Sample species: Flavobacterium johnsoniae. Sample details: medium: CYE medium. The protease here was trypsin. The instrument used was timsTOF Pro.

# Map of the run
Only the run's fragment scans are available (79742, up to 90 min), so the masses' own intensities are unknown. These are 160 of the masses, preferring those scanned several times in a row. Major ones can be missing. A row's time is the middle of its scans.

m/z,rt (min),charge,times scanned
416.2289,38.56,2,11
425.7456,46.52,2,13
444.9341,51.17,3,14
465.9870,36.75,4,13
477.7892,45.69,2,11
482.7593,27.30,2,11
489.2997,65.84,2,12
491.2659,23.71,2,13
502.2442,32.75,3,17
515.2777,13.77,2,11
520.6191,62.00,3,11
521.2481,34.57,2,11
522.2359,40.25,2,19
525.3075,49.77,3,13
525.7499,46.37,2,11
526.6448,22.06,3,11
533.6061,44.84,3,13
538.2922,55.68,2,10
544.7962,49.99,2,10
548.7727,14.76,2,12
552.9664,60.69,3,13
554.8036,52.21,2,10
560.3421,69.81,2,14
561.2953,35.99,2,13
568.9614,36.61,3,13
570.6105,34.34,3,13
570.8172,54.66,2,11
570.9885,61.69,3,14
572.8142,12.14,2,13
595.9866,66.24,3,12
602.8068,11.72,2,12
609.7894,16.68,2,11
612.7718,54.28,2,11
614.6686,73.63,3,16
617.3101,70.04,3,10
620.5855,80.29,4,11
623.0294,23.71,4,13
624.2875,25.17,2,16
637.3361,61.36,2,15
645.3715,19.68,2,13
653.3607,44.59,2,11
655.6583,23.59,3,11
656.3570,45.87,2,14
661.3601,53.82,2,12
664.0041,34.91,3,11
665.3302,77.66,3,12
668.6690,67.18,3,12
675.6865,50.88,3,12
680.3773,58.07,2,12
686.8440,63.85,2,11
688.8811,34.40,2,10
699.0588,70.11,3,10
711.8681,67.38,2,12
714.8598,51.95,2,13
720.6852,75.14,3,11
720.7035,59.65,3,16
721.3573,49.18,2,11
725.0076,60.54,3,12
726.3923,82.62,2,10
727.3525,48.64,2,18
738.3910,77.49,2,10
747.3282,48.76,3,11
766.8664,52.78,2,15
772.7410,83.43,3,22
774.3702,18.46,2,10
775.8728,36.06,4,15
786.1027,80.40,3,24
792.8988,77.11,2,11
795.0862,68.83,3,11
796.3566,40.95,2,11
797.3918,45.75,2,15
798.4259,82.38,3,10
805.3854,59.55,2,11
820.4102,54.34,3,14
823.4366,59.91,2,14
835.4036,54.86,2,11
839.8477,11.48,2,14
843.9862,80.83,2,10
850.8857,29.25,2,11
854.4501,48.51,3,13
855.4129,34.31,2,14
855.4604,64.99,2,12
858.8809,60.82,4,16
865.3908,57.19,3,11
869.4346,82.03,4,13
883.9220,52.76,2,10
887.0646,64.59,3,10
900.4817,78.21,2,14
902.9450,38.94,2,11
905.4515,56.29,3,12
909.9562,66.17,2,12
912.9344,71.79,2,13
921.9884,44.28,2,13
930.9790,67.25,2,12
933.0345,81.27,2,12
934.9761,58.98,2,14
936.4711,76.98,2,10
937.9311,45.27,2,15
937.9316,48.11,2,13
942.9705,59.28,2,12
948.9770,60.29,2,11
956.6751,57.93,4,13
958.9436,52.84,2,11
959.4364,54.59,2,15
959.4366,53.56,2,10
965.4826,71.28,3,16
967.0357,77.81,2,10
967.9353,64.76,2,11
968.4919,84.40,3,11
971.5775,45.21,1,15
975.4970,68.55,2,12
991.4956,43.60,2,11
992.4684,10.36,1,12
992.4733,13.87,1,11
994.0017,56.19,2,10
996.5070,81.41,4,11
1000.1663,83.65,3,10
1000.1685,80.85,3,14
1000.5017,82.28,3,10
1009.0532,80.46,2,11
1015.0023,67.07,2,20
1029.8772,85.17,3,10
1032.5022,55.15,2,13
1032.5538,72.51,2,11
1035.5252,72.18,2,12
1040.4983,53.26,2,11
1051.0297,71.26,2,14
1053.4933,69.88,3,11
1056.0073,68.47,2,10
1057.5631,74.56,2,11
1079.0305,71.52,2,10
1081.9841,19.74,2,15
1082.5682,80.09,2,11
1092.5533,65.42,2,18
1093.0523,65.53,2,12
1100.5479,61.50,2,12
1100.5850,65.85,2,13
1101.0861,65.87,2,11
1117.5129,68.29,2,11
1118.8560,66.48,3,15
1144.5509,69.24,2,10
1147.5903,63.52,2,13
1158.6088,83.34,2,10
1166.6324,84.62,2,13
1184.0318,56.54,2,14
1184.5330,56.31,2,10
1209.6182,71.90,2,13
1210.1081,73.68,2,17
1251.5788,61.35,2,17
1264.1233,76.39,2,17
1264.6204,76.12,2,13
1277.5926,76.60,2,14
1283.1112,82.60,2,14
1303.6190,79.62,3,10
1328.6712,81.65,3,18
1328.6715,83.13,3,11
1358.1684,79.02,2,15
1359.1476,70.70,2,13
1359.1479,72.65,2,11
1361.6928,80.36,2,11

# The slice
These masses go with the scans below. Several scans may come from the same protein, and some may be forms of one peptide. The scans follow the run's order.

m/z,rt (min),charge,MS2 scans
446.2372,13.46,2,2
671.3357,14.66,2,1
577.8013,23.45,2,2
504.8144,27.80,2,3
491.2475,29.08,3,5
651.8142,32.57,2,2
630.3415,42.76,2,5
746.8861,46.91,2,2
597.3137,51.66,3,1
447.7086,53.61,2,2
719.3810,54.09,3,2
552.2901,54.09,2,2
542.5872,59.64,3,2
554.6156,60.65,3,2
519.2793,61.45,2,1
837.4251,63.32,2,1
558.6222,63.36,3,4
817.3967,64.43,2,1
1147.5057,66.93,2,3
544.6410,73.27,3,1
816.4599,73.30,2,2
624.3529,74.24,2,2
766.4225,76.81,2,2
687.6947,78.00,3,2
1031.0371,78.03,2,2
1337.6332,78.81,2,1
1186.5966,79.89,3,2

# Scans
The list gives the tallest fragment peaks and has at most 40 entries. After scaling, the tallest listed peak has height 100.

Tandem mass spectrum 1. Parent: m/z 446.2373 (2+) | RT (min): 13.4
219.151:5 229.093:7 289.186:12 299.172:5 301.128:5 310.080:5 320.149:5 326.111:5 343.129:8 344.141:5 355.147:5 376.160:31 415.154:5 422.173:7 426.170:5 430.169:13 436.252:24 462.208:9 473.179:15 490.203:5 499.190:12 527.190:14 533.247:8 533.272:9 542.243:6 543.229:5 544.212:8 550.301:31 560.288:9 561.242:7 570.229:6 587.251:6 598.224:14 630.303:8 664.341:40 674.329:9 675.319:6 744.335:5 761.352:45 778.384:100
Matched peaks: 289.186 y3 +AAK | 436.252 y4 +F | 550.301 y5 +N | 664.341 y6 +N | 778.384 y7 +N | 674.329 b6 | 533.272 y5-17 | 761.352 y7-17 | 229.093 int. NN | 376.160 int. NNF | 490.203 int. NNNF
Rank 1: INNNFAAK (confidence 0.99)
From: RND efflux system, outer membrane lipoprotein, NodT family (Fjoh_3240, A5FEW1)

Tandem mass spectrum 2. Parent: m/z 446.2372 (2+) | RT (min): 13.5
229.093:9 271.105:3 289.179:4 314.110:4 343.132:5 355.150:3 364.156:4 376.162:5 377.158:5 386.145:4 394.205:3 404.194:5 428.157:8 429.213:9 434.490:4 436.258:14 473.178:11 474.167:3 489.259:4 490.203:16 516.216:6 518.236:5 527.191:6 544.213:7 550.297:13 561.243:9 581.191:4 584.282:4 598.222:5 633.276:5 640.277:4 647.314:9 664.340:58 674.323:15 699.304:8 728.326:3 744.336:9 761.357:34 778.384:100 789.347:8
The same precursor as scan 1 and at about the same time. The peaks in common include that scan's b6, y4, y5, y6 and y7.
Matched peaks: 436.258 y4 | 550.297 y5 +N | 664.340 y6 +N | 778.384 y7 +N | 674.323 b6 | 647.314 y6-17 | 761.357 y7-17 | 229.093 int. NN | 376.162 int. NNF | 404.194 int. NFAA | 490.203 int. NNNF
Rank 1: INNNFAAK (confidence 0.99)
From: RND efflux system, outer membrane lipoprotein, NodT family (Fjoh_3240, A5FEW1)

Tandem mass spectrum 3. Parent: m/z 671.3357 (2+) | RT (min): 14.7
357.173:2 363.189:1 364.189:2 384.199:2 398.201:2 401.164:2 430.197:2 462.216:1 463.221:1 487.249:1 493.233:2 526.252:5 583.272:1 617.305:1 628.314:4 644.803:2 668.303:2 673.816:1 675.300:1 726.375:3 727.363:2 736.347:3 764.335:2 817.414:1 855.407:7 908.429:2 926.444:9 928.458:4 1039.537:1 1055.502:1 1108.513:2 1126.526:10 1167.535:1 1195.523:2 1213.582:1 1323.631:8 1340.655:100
Matched peaks: no assignments
Rank 1: no peptide assigned

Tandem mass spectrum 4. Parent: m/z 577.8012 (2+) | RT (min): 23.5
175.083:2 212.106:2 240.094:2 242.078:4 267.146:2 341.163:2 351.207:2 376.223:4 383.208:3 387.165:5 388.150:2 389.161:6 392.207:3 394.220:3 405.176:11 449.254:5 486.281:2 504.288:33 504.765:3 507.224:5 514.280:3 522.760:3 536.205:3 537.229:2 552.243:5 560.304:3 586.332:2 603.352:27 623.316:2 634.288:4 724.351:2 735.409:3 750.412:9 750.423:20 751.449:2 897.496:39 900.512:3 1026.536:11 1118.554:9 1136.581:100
Matched peaks: 504.288 y4 | 603.352 y5 +V | 750.423 y6 +F | 897.496 y7 +F | 449.254 y7(2+) | 1026.536 y8 +E | 405.176 b3 +QEF | 552.243 b4 +F | 486.281 y4-18 | 586.332 y5-17 | 504.765 y8-18(2+) | 240.094 b2-18 | 387.165 b3-18 | 388.150 b3-17 | 634.288 b5-17
Rank 1: QEFFVSNKR (confidence 0.99)
From: RND efflux system, outer membrane lipoprotein, NodT family (Fjoh_3240, A5FEW1)

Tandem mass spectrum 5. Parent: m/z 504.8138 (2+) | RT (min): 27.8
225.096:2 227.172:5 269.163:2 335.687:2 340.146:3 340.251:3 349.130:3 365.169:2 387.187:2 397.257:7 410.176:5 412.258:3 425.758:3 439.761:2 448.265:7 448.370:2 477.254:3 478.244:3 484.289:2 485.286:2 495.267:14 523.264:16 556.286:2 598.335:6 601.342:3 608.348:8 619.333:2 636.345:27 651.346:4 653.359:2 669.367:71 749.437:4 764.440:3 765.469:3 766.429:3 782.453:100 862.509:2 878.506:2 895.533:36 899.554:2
Matched peaks: 397.257 y3 +HLK | 484.289 y4 +S | 598.335 y5 +N | 669.367 y6 +A | 782.453 y7 +I | 895.533 y8 +L | 448.265 y8(2+) | 227.172 b2 +IL | 749.437 b7 | 862.509 b8 +L | 651.346 y6-18 | 764.440 y7-18 | 878.506 y8-17 | 439.761 y8-17(2+) | 225.096 int. SH | 410.176 int. ANSH | 412.258 int. LIAN
Rank 1: ILIANSHLK (confidence 0.99)
From: RND efflux system, outer membrane lipoprotein, NodT family (Fjoh_3240, A5FEW1)

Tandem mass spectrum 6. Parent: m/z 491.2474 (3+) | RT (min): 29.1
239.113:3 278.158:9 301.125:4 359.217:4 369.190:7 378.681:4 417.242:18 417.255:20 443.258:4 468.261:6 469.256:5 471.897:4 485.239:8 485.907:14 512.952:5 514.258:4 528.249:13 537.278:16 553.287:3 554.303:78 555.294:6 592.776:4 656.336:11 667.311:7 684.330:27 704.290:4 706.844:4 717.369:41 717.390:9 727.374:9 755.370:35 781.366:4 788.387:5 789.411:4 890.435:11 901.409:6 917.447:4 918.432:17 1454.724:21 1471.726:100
Matched peaks: 417.242 y3 +ELR | 554.303 y4 +H | 717.369 y5 +Y | 917.447 y7 +EA | 369.190 b3 +RPD | 468.261 b4 +V | 555.294 b5 +S | 684.330 b6 +E | 755.370 b7 +A | 918.432 b8 +Y | 528.249 b9(2+) +H | 592.776 b10(2+) +E | 537.278 b5-18 | 667.311 b6-17 | 901.409 b8-17 | 656.336 a6 | 727.374 a7 | 890.435 a8 | 485.239 parent-18(3+) | 1471.726 parent
Rank 1: RPDVSEAYHELR (confidence 0.99)
From: RND efflux system, outer membrane lipoprotein, NodT family (Fjoh_3240, A5FEW1)

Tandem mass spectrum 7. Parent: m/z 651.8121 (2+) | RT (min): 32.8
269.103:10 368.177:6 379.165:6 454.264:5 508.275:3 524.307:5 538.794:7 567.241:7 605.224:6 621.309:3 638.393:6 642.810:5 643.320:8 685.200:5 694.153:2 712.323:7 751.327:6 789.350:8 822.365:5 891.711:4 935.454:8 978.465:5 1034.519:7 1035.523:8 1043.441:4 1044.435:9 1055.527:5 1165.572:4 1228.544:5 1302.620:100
Matched peaks: 751.327 y6 | 822.365 y7 +A | 935.454 y8 +I | 1034.519 y9 +V | 1165.572 y10 +M | 269.103 b2 +HM | 368.177 b3 +V | 712.323 b6 +IAC[+57.0215] | 1043.441 b9 +TDD | 642.810 parent-18(2+) | 1302.620 parent | 1035.523 y9+i
Rank 1: HMVIAC[+57.0215]TDDLK (confidence 0.99)
From: precorrin-2 dehydrogenase (Fjoh_1506, A5FJT8)

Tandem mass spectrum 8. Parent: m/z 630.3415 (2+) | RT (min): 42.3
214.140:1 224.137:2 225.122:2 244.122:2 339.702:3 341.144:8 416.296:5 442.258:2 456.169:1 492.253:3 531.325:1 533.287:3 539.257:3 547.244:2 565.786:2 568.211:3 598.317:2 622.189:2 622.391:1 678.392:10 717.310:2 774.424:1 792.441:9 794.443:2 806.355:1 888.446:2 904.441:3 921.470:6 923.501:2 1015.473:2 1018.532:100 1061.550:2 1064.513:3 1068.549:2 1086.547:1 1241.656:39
Matched peaks: 416.296 y3 +LKR | 531.325 y4 +D | 678.392 y5 +F | 339.702 y5(2+) | 792.441 y6 +N | 921.470 y7 +E | 1018.532 y8 +P | 774.424 y6-18 | 904.441 y7-17 | 224.137 b2-18 | 225.122 b2-17 | 1068.549 b9-17 | 341.144 int. PEN
Rank 1: QLPENFDLKR (confidence 0.99)
From: RND efflux system, outer membrane lipoprotein, NodT family (Fjoh_3240, A5FEW1)

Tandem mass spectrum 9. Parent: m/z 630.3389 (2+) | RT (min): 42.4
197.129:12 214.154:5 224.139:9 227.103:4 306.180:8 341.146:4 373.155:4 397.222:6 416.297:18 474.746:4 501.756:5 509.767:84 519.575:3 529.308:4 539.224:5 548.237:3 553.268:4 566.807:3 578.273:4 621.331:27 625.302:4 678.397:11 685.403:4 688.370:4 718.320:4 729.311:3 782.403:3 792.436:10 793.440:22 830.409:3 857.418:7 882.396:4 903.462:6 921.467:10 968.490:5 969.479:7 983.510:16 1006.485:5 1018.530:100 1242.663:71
The same precursor as scan 8 and at about the same time. The peaks in common include that scan's y3, y5, y6, y7 and y8.
Matched peaks: 416.297 y3 +LKR | 678.397 y5 +FD | 792.436 y6 +N | 921.467 y7 +E | 1018.530 y8 +P | 509.767 y8(2+) | 903.462 y7-18 | 224.139 b2-18 | 214.154 a2 | 621.331 parent-18(2+) | 227.103 int. PE | 341.146 int. PEN
Rank 1: QLPENFDLKR (confidence 0.99)
From: RND efflux system, outer membrane lipoprotein, NodT family (Fjoh_3240, A5FEW1)

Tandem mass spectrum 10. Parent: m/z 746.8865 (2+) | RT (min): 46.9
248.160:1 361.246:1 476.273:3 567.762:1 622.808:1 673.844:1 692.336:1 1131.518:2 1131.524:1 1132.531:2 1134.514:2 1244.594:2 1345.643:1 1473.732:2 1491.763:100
Matched peaks: 248.160 y2 +TK | 361.246 y3 +L | 476.273 y4 +D | 1132.531 b9 | 673.844 b11(2+) +LT
Rank 1: HIYTPEYIDLTK (confidence 0.90)
From: tRNA1(Val) (adenine(37)-N6)-methyltransferase (Fjoh_1299, A5FKD7)

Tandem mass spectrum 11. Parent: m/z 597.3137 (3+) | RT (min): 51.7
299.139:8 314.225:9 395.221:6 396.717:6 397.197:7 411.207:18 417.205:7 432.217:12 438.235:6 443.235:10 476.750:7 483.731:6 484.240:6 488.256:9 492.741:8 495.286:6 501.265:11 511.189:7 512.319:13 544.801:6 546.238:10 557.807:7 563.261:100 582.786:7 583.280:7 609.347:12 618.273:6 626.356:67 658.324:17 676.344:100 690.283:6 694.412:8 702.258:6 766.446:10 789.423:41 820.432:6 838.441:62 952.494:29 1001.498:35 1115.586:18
Matched peaks: 432.217 y3 +QER | 563.261 y4 +M | 676.344 y5 +I | 789.423 y6 +L | 395.221 y6(2+) | 952.494 y7 +Y | 476.750 y7(2+) | 582.786 y9(2+) +PD | 512.319 b5 | 626.356 b6 +N | 838.441 b8 +PD | 1001.498 b9 +Y | 501.265 b9(2+) | 557.807 b10(2+) +L | 546.238 y4-17 | 658.324 y5-18 | 495.286 b5-17 | 609.347 b6-17 | 820.432 b8-18 | 411.207 b8-17(2+) | 492.741 b9-17(2+)
Rank 1: KAIAQNPDYLIMQER (confidence 0.99)
From: RND efflux system, outer membrane lipoprotein, NodT family (Fjoh_3240, A5FEW1)

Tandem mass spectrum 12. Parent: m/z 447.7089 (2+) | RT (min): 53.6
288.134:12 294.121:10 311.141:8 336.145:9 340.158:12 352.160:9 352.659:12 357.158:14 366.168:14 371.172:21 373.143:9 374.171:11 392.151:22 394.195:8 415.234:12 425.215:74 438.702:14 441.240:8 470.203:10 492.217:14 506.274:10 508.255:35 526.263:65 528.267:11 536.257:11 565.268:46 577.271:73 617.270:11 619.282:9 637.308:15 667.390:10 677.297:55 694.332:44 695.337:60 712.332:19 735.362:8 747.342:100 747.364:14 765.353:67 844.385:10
Matched peaks: no assignments
Rank 1: no peptide assigned

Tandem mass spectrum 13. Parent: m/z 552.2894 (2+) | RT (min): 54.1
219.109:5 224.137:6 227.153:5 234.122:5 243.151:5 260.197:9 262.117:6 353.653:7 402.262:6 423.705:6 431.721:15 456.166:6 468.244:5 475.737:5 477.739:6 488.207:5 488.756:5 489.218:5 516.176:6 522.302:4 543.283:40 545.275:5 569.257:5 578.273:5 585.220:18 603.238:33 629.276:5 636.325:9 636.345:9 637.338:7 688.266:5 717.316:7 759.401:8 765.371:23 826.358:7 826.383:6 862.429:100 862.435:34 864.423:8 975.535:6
Compared with scan 9, this peptide measures about 156.10 Da lighter. Shifted by that mass: that scan's y3 to 260.197 (y2 here), y5 to 522.302 (y4 here), y6 to 636.345 (y5 here), y7 to 765.371 (y6 here), y8 to 862.429 (y7 here).
Matched peaks: 260.197 y2 +LK | 522.302 y4 +FD | 636.345 y5 +N | 765.371 y6 +E | 862.429 y7 +P | 431.721 y7(2+) | 468.244 b4 | 224.137 b2-18 | 826.383 b7-18 | 543.283 parent-18(2+) | 234.122 int. NF-28 | 262.117 int. NF | 603.238 int. PENFD
Rank 1: QLPENFDLK (confidence 0.99)
From: RND efflux system, outer membrane lipoprotein, NodT family (Fjoh_3240, A5FEW1)

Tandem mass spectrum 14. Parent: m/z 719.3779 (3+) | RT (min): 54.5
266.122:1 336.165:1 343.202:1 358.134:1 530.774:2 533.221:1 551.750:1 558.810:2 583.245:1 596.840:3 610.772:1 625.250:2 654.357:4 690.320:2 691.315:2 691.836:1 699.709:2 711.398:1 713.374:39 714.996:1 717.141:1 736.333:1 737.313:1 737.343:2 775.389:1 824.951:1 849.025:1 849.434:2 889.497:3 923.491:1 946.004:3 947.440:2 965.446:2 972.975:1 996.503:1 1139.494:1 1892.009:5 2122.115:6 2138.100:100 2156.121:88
Matched peaks: no assignments
Rank 1: unidentified

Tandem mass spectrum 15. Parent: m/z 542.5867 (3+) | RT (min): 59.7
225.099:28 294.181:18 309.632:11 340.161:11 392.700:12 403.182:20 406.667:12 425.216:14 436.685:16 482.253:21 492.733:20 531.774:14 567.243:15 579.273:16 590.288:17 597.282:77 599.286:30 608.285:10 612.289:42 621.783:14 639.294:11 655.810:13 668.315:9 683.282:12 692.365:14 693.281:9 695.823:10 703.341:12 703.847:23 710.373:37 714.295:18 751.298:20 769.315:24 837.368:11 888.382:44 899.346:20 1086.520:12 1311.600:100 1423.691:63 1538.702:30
Matched peaks: 294.181 y2 +FK | 482.253 y4 +ST | 597.282 y5 +D | 710.373 y6 +L | 1086.520 y9 +NDF | 612.289 y10(2+) +H | 655.810 y11(2+) +S | 1423.691 y12 +L | 1538.702 y13 +D | 403.182 b4 | 769.315 b7 +HND | 579.273 y5-18 | 692.365 y6-18 | 703.341 y12-18(2+) | 751.298 b7-18 | 899.346 b8-17 | 225.099 int. SH
Rank 1: SDLSHNDFLDSTFK (confidence 0.99)
From: Uncharacterized protein YjbI, contains pentapeptide repeats (SAMN05444388_103163, A0A1M5KRE9)

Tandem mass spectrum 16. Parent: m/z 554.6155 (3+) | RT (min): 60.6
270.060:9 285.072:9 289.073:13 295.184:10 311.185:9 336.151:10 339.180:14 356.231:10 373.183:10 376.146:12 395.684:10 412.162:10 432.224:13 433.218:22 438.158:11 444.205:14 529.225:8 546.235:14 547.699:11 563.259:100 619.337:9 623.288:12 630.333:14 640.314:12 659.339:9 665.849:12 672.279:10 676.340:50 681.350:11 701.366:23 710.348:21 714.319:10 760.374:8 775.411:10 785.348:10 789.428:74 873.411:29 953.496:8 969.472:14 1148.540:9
Compared with scan 11, this peptide measures about 128.09 Da lighter. Shared peaks include that scan's y3, y4, y5 and y6. Shifted by that mass: that scan's b8 to 710.348 (b7 here), b9 to 873.411 (b8 here).
Matched peaks: 432.224 y3 +QER | 563.259 y4 +M | 676.340 y5 +I | 789.428 y6 +L | 710.348 b7 | 873.411 b8 +Y | 546.235 y4-17 | 969.472 b9-17
Rank 1: AIAQNPDYLIMQER (confidence 0.90)
From: RND efflux system, outer membrane lipoprotein, NodT family (Fjoh_3240, A5FEW1)

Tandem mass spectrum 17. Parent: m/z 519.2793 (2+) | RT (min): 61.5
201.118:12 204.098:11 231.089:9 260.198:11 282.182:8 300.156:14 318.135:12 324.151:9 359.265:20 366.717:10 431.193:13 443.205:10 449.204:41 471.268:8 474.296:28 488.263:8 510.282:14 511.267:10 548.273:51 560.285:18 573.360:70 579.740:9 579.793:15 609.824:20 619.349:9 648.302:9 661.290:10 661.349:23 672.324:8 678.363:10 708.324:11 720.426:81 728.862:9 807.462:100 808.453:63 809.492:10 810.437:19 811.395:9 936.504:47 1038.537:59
Matched peaks: 260.198 y2 +LK | 359.265 y3 +V | 474.296 y4 +D | 573.360 y5 +V | 720.426 y6 +F | 807.462 y7 +S | 936.504 y8 +E | 318.135 b3 +TES | 661.290 b6-18 | 510.282 parent-18(2+) | 449.204 int. SFVD
Rank 1: TESFVDVLK (confidence 0.99)
From: RND efflux system, outer membrane lipoprotein, NodT family (Fjoh_3240, A5FEW1)

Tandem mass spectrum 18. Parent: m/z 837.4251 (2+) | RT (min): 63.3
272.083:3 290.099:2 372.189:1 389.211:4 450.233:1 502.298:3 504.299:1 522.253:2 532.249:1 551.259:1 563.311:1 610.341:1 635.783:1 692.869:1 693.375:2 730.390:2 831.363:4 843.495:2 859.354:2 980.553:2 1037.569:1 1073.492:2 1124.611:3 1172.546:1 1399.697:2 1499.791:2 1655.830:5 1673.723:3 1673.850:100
Matched peaks: 389.211 y3 +NQK | 502.298 y4 +L | 843.495 y7 +LEV | 980.553 y8 +H | 1037.569 y9 +G | 1124.611 y10 +S | 1499.791 y13 +DFL | 290.099 b3 +SSD | 831.363 b8 | 1073.492 b10 +LE | 1172.546 b11 +V | 1399.697 b13 +LN | 372.189 y3-17 | 610.341 y11-18(2+) | 272.083 b3-18 | 532.249 b5-18 | 1673.850 parent
Rank 1: SSDFLSGHLEVLNQK (confidence 0.99)
From: RND efflux system, outer membrane lipoprotein, NodT family (Fjoh_3240, A5FEW1)

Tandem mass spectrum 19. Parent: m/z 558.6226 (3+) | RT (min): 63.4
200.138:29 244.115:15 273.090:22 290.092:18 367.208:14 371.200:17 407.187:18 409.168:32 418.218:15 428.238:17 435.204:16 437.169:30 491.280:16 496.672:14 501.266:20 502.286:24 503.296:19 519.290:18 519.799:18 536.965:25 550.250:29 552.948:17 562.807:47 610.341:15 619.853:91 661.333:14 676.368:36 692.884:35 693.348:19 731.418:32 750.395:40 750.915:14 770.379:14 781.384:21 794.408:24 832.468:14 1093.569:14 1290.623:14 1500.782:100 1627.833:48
Matched peaks: 519.290 y9(2+) | 562.807 y10(2+) +S | 692.884 y12(2+) +FL | 750.395 y13(2+) +D | 437.169 b4 | 550.250 b5 +L | 610.341 y11-18(2+) | 552.948 parent-17(3+)
Rank 1: SSDFLSGHLEVLNQK (confidence 0.90)
From: RND efflux system, outer membrane lipoprotein, NodT family (Fjoh_3240, A5FEW1)

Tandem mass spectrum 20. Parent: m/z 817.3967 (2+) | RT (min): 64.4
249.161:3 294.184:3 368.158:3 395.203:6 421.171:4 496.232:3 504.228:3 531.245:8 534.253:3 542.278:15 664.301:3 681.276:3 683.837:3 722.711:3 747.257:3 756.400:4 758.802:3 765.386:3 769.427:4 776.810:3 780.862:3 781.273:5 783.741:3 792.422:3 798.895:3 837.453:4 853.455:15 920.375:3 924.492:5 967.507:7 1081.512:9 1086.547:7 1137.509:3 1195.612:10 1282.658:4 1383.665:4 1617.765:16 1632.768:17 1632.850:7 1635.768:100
Matched peaks: 395.203 y3 +YGR | 542.278 y4 +F | 756.400 y6 +TL | 853.455 y7 +P | 967.507 y8 +N | 1195.612 y10 +LD | 1282.658 y11 +S | 1383.665 y12 +T | 683.837 y12-17(2+) | 421.171 b4-18 | 534.253 b5-18 | 368.158 int. FYG
Rank 1: YSTSLDNPTLFYGR (confidence 0.99)
From: GDSL-like Lipase/Acylhydrolase family protein (SAMN05444388_103231, A0A1M5KVJ9)

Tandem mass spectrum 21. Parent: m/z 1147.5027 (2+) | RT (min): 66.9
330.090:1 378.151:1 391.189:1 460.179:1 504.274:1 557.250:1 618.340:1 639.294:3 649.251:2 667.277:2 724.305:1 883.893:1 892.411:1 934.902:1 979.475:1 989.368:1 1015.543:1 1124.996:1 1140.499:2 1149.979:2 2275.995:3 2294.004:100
Matched peaks: 979.475 y8 | 892.411 y16(2+) | 667.277 b6 | 724.305 b7 +G | 883.893 y16-17(2+) | 378.151 b3-18 | 2294.004 parent
Rank 1: YTMDGVGNFDTNFSQNINEK (confidence 0.60)
From: RND efflux system, outer membrane lipoprotein, NodT family (Fjoh_3240, A5FEW1), if the peptide is right

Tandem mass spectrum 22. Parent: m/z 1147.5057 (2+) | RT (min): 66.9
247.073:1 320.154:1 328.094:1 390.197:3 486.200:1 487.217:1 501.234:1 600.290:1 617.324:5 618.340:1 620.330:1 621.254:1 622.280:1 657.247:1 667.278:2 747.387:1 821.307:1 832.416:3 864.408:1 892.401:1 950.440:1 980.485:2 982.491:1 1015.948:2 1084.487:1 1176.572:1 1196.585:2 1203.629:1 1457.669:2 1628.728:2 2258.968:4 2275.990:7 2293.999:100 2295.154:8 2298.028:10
Matched peaks: 390.197 y3 +NEK | 617.324 y5 +NI | 832.416 y7 +SQ | 892.401 y16(2+) | 667.278 b6 | 600.290 y5-17 | 1176.572 y10-18 | 821.307 b8-17 | 2293.999 parent
Rank 1: YTMDGVGNFDTNFSQNINEK (confidence 0.90)
From: RND efflux system, outer membrane lipoprotein, NodT family (Fjoh_3240, A5FEW1)

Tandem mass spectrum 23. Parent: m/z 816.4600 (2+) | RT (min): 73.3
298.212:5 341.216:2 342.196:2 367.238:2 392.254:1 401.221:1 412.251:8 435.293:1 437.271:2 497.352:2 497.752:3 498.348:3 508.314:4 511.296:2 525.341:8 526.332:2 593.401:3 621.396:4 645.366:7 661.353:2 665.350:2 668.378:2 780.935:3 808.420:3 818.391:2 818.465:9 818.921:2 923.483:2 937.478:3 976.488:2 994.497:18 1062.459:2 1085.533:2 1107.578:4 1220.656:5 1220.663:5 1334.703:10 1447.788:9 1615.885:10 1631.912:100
Matched peaks: 645.366 y6 | 808.420 y7 +Y | 937.478 y8 +E | 994.497 y9 +G | 497.752 y9(2+) | 1107.578 y10 +L | 1220.663 y11 +L | 1334.703 y12 +N | 1447.788 y13 +L | 780.935 y14(2+) +L | 298.212 b3 +ALL | 412.251 b4 +N | 525.341 b5 +L | 976.488 y9-18 | 508.314 b5-17 | 621.396 b6-17 | 1631.912 parent | 341.216 int. LLN
Rank 1: ALLNLLGEYGGKIDR (confidence 0.99)
From: RND efflux system, outer membrane lipoprotein, NodT family (Fjoh_3240, A5FEW1)

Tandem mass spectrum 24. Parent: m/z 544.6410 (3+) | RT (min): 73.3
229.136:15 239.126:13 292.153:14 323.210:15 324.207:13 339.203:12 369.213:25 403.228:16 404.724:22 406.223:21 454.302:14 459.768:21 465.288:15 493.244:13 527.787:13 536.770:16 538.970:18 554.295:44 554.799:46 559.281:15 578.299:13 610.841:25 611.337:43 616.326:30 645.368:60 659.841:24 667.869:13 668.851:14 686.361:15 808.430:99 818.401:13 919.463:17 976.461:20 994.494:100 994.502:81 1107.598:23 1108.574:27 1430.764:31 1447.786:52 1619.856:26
The same neutral mass as scan 23, at another charge and at about the same time. Recurring here: that scan's y6, y7, y9, y10 and y13.
Matched peaks: 403.228 y3 +IDR | 645.368 y6 +GGK | 808.430 y7 +Y | 404.724 y7(2+) | 994.494 y9 +GE | 1107.598 y10 +L | 554.295 y10(2+) | 610.841 y11(2+) +L | 667.869 y12(2+) +N | 1447.786 y13 +L | 919.463 y8-18 | 1430.764 y13-17 | 538.970 parent-17(3+) | 454.302 int. LLNL | 554.799 y10(2+)+i
Rank 1: ALLNLLGEYGGKIDR (confidence 0.99)
From: RND efflux system, outer membrane lipoprotein, NodT family (Fjoh_3240, A5FEW1)

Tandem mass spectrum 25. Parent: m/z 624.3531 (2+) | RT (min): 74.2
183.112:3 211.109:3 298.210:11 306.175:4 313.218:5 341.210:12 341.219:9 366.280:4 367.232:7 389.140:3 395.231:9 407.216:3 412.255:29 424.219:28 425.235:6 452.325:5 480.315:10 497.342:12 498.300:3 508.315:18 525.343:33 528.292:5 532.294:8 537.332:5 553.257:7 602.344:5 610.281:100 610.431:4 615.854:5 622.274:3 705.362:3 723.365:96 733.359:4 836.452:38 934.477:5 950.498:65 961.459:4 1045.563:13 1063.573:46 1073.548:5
Compared with scan 24, this peptide measures about 384.21 Da lighter. Shifted by that mass: that scan's y7 to 424.219 (y4 here), y9 to 610.281 (y6 here), y13 to 1063.573 (y10 here).
Matched peaks: 424.219 y4 | 553.257 y5 +E | 610.281 y6 +G | 723.365 y7 +L | 836.452 y8 +L | 950.498 y9 +N | 1063.573 y10 +L | 532.294 y10(2+) | 298.210 b3 +ALL | 412.255 b4 +N | 525.343 b5 +L | 705.362 y7-18 | 1045.563 y10-18 | 395.231 b4-17 | 508.315 b5-17 | 497.342 a5 | 341.219 int. LLN
Rank 1: ALLNLLGEYGGK (confidence 0.99)
From: RND efflux system, outer membrane lipoprotein, NodT family (Fjoh_3240, A5FEW1)

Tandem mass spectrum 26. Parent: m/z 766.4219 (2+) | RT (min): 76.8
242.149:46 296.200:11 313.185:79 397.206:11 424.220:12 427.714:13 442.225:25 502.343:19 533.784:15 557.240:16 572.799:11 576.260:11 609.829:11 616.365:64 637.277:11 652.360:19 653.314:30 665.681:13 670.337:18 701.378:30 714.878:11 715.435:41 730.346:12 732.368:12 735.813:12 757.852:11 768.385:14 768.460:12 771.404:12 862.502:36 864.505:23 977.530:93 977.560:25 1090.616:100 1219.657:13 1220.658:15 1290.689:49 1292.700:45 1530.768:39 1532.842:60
Matched peaks: 616.365 y5 | 715.435 y6 +V | 862.502 y7 +F | 977.530 y8 +D | 1090.616 y9 +L | 1219.657 y10 +E | 1290.689 y11 +A | 242.149 b2 +LQ | 313.185 b3 +A | 442.225 b4 +E | 670.337 b6 +LD | 424.220 b4-18 | 653.314 b6-17 | 1220.658 y10+i
Rank 1: LQAELDFVDIQLK (confidence 0.99)
From: RND efflux system, outer membrane lipoprotein, NodT family (Fjoh_3240, A5FEW1)

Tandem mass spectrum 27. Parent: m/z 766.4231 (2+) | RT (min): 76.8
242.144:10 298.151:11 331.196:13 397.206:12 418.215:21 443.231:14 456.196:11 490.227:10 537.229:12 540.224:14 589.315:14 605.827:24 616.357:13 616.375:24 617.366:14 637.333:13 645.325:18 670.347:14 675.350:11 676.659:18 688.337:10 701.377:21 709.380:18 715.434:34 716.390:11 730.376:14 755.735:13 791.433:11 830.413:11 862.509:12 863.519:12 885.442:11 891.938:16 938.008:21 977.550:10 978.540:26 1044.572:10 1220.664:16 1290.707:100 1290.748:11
The same precursor as scan 26 and at about the same time. Shared peaks include scan 26's b6, y5, y6, y7, y8 and y11.
Matched peaks: 616.375 y5 | 715.434 y6 +V | 862.509 y7 +F | 977.550 y8 +D | 1290.707 y11 +AEL | 670.347 b6 | 637.333 y11-17(2+) | 701.377 y12-17(2+) | 863.519 y7+i
Rank 1: LQAELDFVDIQLK (confidence 0.90)
From: RND efflux system, outer membrane lipoprotein, NodT family (Fjoh_3240, A5FEW1)

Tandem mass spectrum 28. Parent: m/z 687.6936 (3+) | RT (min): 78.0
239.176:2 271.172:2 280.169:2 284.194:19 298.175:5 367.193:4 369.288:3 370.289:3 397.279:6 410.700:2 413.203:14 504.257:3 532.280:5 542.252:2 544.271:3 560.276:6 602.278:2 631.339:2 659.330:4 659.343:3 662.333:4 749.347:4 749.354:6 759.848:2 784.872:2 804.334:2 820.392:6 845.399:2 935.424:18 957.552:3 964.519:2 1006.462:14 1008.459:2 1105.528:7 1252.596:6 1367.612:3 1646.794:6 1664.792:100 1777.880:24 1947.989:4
Matched peaks: 367.193 y3 +YGK | 504.257 y4 +H | 662.333 y6 +GT | 749.354 y7 +S | 820.392 y8 +A | 410.700 y8(2+) | 935.424 y9 +D | 1006.462 y10 +A | 1105.528 y11 +V | 1252.596 y12 +F | 1367.612 y13 +D | 1664.792 y16 +PSL | 1777.880 y17 +L | 1947.989 y19 +GL | 284.194 b3 +LGL | 397.279 b4 +L | 544.271 y11-18(2+) | 1646.794 y16-18 | 369.288 a4 | 298.175 int. LPS | 413.203 int. PSLD | 560.276 int. PSLDF | 659.343 int. PSLDFV
Rank 1: LGLLPSLDFVADASGTHYGK (confidence 0.99)
From: RND efflux system, outer membrane lipoprotein, NodT family (Fjoh_3240, A5FEW1)

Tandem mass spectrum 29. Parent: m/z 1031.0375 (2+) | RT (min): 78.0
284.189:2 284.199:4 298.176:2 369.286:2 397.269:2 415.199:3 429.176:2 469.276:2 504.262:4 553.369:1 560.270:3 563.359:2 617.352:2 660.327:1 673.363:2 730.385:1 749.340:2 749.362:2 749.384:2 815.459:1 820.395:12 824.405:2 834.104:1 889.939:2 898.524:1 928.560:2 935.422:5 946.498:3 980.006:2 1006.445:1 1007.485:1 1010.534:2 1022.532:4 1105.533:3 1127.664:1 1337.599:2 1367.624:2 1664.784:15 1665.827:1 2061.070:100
The same neutral mass as scan 28, in a different charge state and at about the same time. Shared peaks include scan 28's y4, y7, y8, y9, y10, y11, y13 and y16.
Matched peaks: 504.262 y4 | 749.362 y7 +SGT | 820.395 y8 +A | 935.422 y9 +D | 1006.445 y10 +A | 1105.533 y11 +V | 1367.624 y13 +DF | 1664.784 y16 +PSL | 284.199 b3 +LGL | 563.359 b6-18 | 1022.532 parent-17(2+) | 2061.070 parent | 298.176 int. LPS | 560.270 int. PSLDF
Rank 1: LGLLPSLDFVADASGTHYGK (confidence 0.90)
From: RND efflux system, outer membrane lipoprotein, NodT family (Fjoh_3240, A5FEW1)

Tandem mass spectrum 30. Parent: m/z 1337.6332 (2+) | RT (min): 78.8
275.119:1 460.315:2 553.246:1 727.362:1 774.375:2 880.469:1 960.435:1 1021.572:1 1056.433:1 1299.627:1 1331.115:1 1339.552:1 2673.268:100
Matched peaks: 460.315 y4 | 774.375 b6 | 960.435 b8 +AD
Rank 1: C[+57.0215]LIC[+57.0215]NIADTPDLC[+57.0215]DYYLGGIVTK (confidence 0.60)
From: precorrin-2 dehydrogenase (Fjoh_1506, A5FJT8), if the peptide is right

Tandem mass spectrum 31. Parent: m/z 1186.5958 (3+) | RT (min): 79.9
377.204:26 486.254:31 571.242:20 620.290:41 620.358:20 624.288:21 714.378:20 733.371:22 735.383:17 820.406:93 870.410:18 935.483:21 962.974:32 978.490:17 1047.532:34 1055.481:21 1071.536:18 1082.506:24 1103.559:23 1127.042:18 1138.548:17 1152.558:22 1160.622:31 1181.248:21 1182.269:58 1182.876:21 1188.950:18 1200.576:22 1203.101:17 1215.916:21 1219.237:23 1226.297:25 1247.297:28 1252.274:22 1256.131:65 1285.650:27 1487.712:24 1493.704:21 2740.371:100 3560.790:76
Matched peaks: 377.204 y3 +TEK | 620.290 y5 +DQ | 733.371 y6 +I | 820.406 y7 +S | 1047.532 y9 +NL | 1160.622 y10 +L | 1285.650 y23(2+) | 486.254 b5
Rank 1: ATELAVQQFNAQNNNILAEAEQLNLSIDQTEK (confidence 0.90)
From: RND efflux system, outer membrane lipoprotein, NodT family (Fjoh_3240, A5FEW1)

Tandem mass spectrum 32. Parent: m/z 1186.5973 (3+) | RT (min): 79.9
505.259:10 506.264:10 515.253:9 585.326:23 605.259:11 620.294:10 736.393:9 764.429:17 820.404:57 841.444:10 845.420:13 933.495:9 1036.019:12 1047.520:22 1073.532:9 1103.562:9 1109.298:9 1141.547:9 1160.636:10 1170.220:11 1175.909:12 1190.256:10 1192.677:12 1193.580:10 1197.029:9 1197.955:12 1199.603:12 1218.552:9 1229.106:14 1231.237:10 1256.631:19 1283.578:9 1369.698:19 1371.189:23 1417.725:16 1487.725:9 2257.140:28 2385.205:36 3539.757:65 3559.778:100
Same precursor as scan 31 and at about the same time. The peaks in common include that scan's y5, y7, y9 and y10.
Matched peaks: 505.259 y4 | 620.294 y5 +D | 820.404 y7 +SI | 933.495 y8 +L | 1047.520 y9 +N | 1160.636 y10 +L | 1417.725 y12 +EQ | 2257.140 y20 | 2385.205 y21 +Q | 585.326 b6 | 841.444 b8 +QQ
Rank 1: ATELAVQQFNAQNNNILAEAEQLNLSIDQTEK (confidence 0.90)
From: RND efflux system, outer membrane lipoprotein, NodT family (Fjoh_3240, A5FEW1)

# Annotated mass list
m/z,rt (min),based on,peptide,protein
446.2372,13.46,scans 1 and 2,INNNFAAK,"RND efflux system, outer membrane lipoprotein, NodT family (A5FEW1)"
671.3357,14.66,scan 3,not assigned,-
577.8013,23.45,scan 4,QEFFVSNKR,"RND efflux system, outer membrane lipoprotein, NodT family (A5FEW1)"
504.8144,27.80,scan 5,ILIANSHLK,"RND efflux system, outer membrane lipoprotein, NodT family (A5FEW1)"
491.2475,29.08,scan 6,RPDVSEAYHELR,"RND efflux system, outer membrane lipoprotein, NodT family (A5FEW1)"
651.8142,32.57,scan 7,HMVIAC[+57.0215]TDDLK,precorrin-2 dehydrogenase (A5FJT8)
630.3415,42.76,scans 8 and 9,QLPENFDLKR,"RND efflux system, outer membrane lipoprotein, NodT family (A5FEW1)"
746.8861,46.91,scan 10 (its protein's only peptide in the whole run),HIYTPEYIDLTK,Fjoh_1299 (rests on one peptide)
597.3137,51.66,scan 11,KAIAQNPDYLIMQER,"RND efflux system, outer membrane lipoprotein, NodT family (A5FEW1)"
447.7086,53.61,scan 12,not assigned,-
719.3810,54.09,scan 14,not assigned,-
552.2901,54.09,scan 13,QLPENFDLK,"RND efflux system, outer membrane lipoprotein, NodT family (A5FEW1)"
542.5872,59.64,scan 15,SDLSHNDFLDSTFK,"Uncharacterized protein YjbI, contains pentapeptide repeats (A0A1M5KRE9)"
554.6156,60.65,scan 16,AIAQNPDYLIMQER,"RND efflux system, outer membrane lipoprotein, NodT family (A5FEW1)"
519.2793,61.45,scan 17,TESFVDVLK,"RND efflux system, outer membrane lipoprotein, NodT family (A5FEW1)"
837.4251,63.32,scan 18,SSDFLSGHLEVLNQK,"RND efflux system, outer membrane lipoprotein, NodT family (A5FEW1)"
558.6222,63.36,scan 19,SSDFLSGHLEVLNQK,"RND efflux system, outer membrane lipoprotein, NodT family (A5FEW1)"
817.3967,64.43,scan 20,YSTSLDNPTLFYGR,GDSL-like Lipase/Acylhydrolase family protein (A0A1M5KVJ9)
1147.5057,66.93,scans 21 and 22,YTMDGVGNFDTNFSQNINEK,"RND efflux system, outer membrane lipoprotein, NodT family (A5FEW1)"
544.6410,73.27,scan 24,ALLNLLGEYGGKIDR,"RND efflux system, outer membrane lipoprotein, NodT family (A5FEW1)"
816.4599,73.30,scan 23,ALLNLLGEYGGKIDR,"RND efflux system, outer membrane lipoprotein, NodT family (A5FEW1)"
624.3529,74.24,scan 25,ALLNLLGEYGGK,"RND efflux system, outer membrane lipoprotein, NodT family (A5FEW1)"
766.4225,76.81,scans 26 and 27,LQAELDFVDIQLK,"RND efflux system, outer membrane lipoprotein, NodT family (A5FEW1)"
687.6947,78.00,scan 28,LGLLPSLDFVADASGTHYGK,"RND efflux system, outer membrane lipoprotein, NodT family (A5FEW1)"
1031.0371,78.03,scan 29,LGLLPSLDFVADASGTHYGK,"RND efflux system, outer membrane lipoprotein, NodT family (A5FEW1)"
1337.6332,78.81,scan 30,C[+57.0215]LIC[+57.0215]NIADTPDLC[+57.0215]DYYLGGIVTK (uncertain),"precorrin-2 dehydrogenase (A5FJT8), if the peptide is right"
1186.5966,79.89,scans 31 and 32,ATELAVQQFNAQNNNILAEAEQLNLSIDQTEK,"RND efflux system, outer membrane lipoprotein, NodT family (A5FEW1)"

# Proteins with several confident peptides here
- Scans 1, 2, 4, 5, 6, 8, 9, 11, 13, 16, 17, 18, 19, 22, 23, 24, 25, 26, 27, 28, 29, 31 and 32: 16 peptides of RND efflux system, outer membrane lipoprotein, NodT family (Fjoh_3240, A5FEW1). These scans cover residues 25-42, 72-95, 99-138, 234-295, 305-316, 375-383, 409-417 and 455-467 of its 484 residues. Scan 21 may belong here too.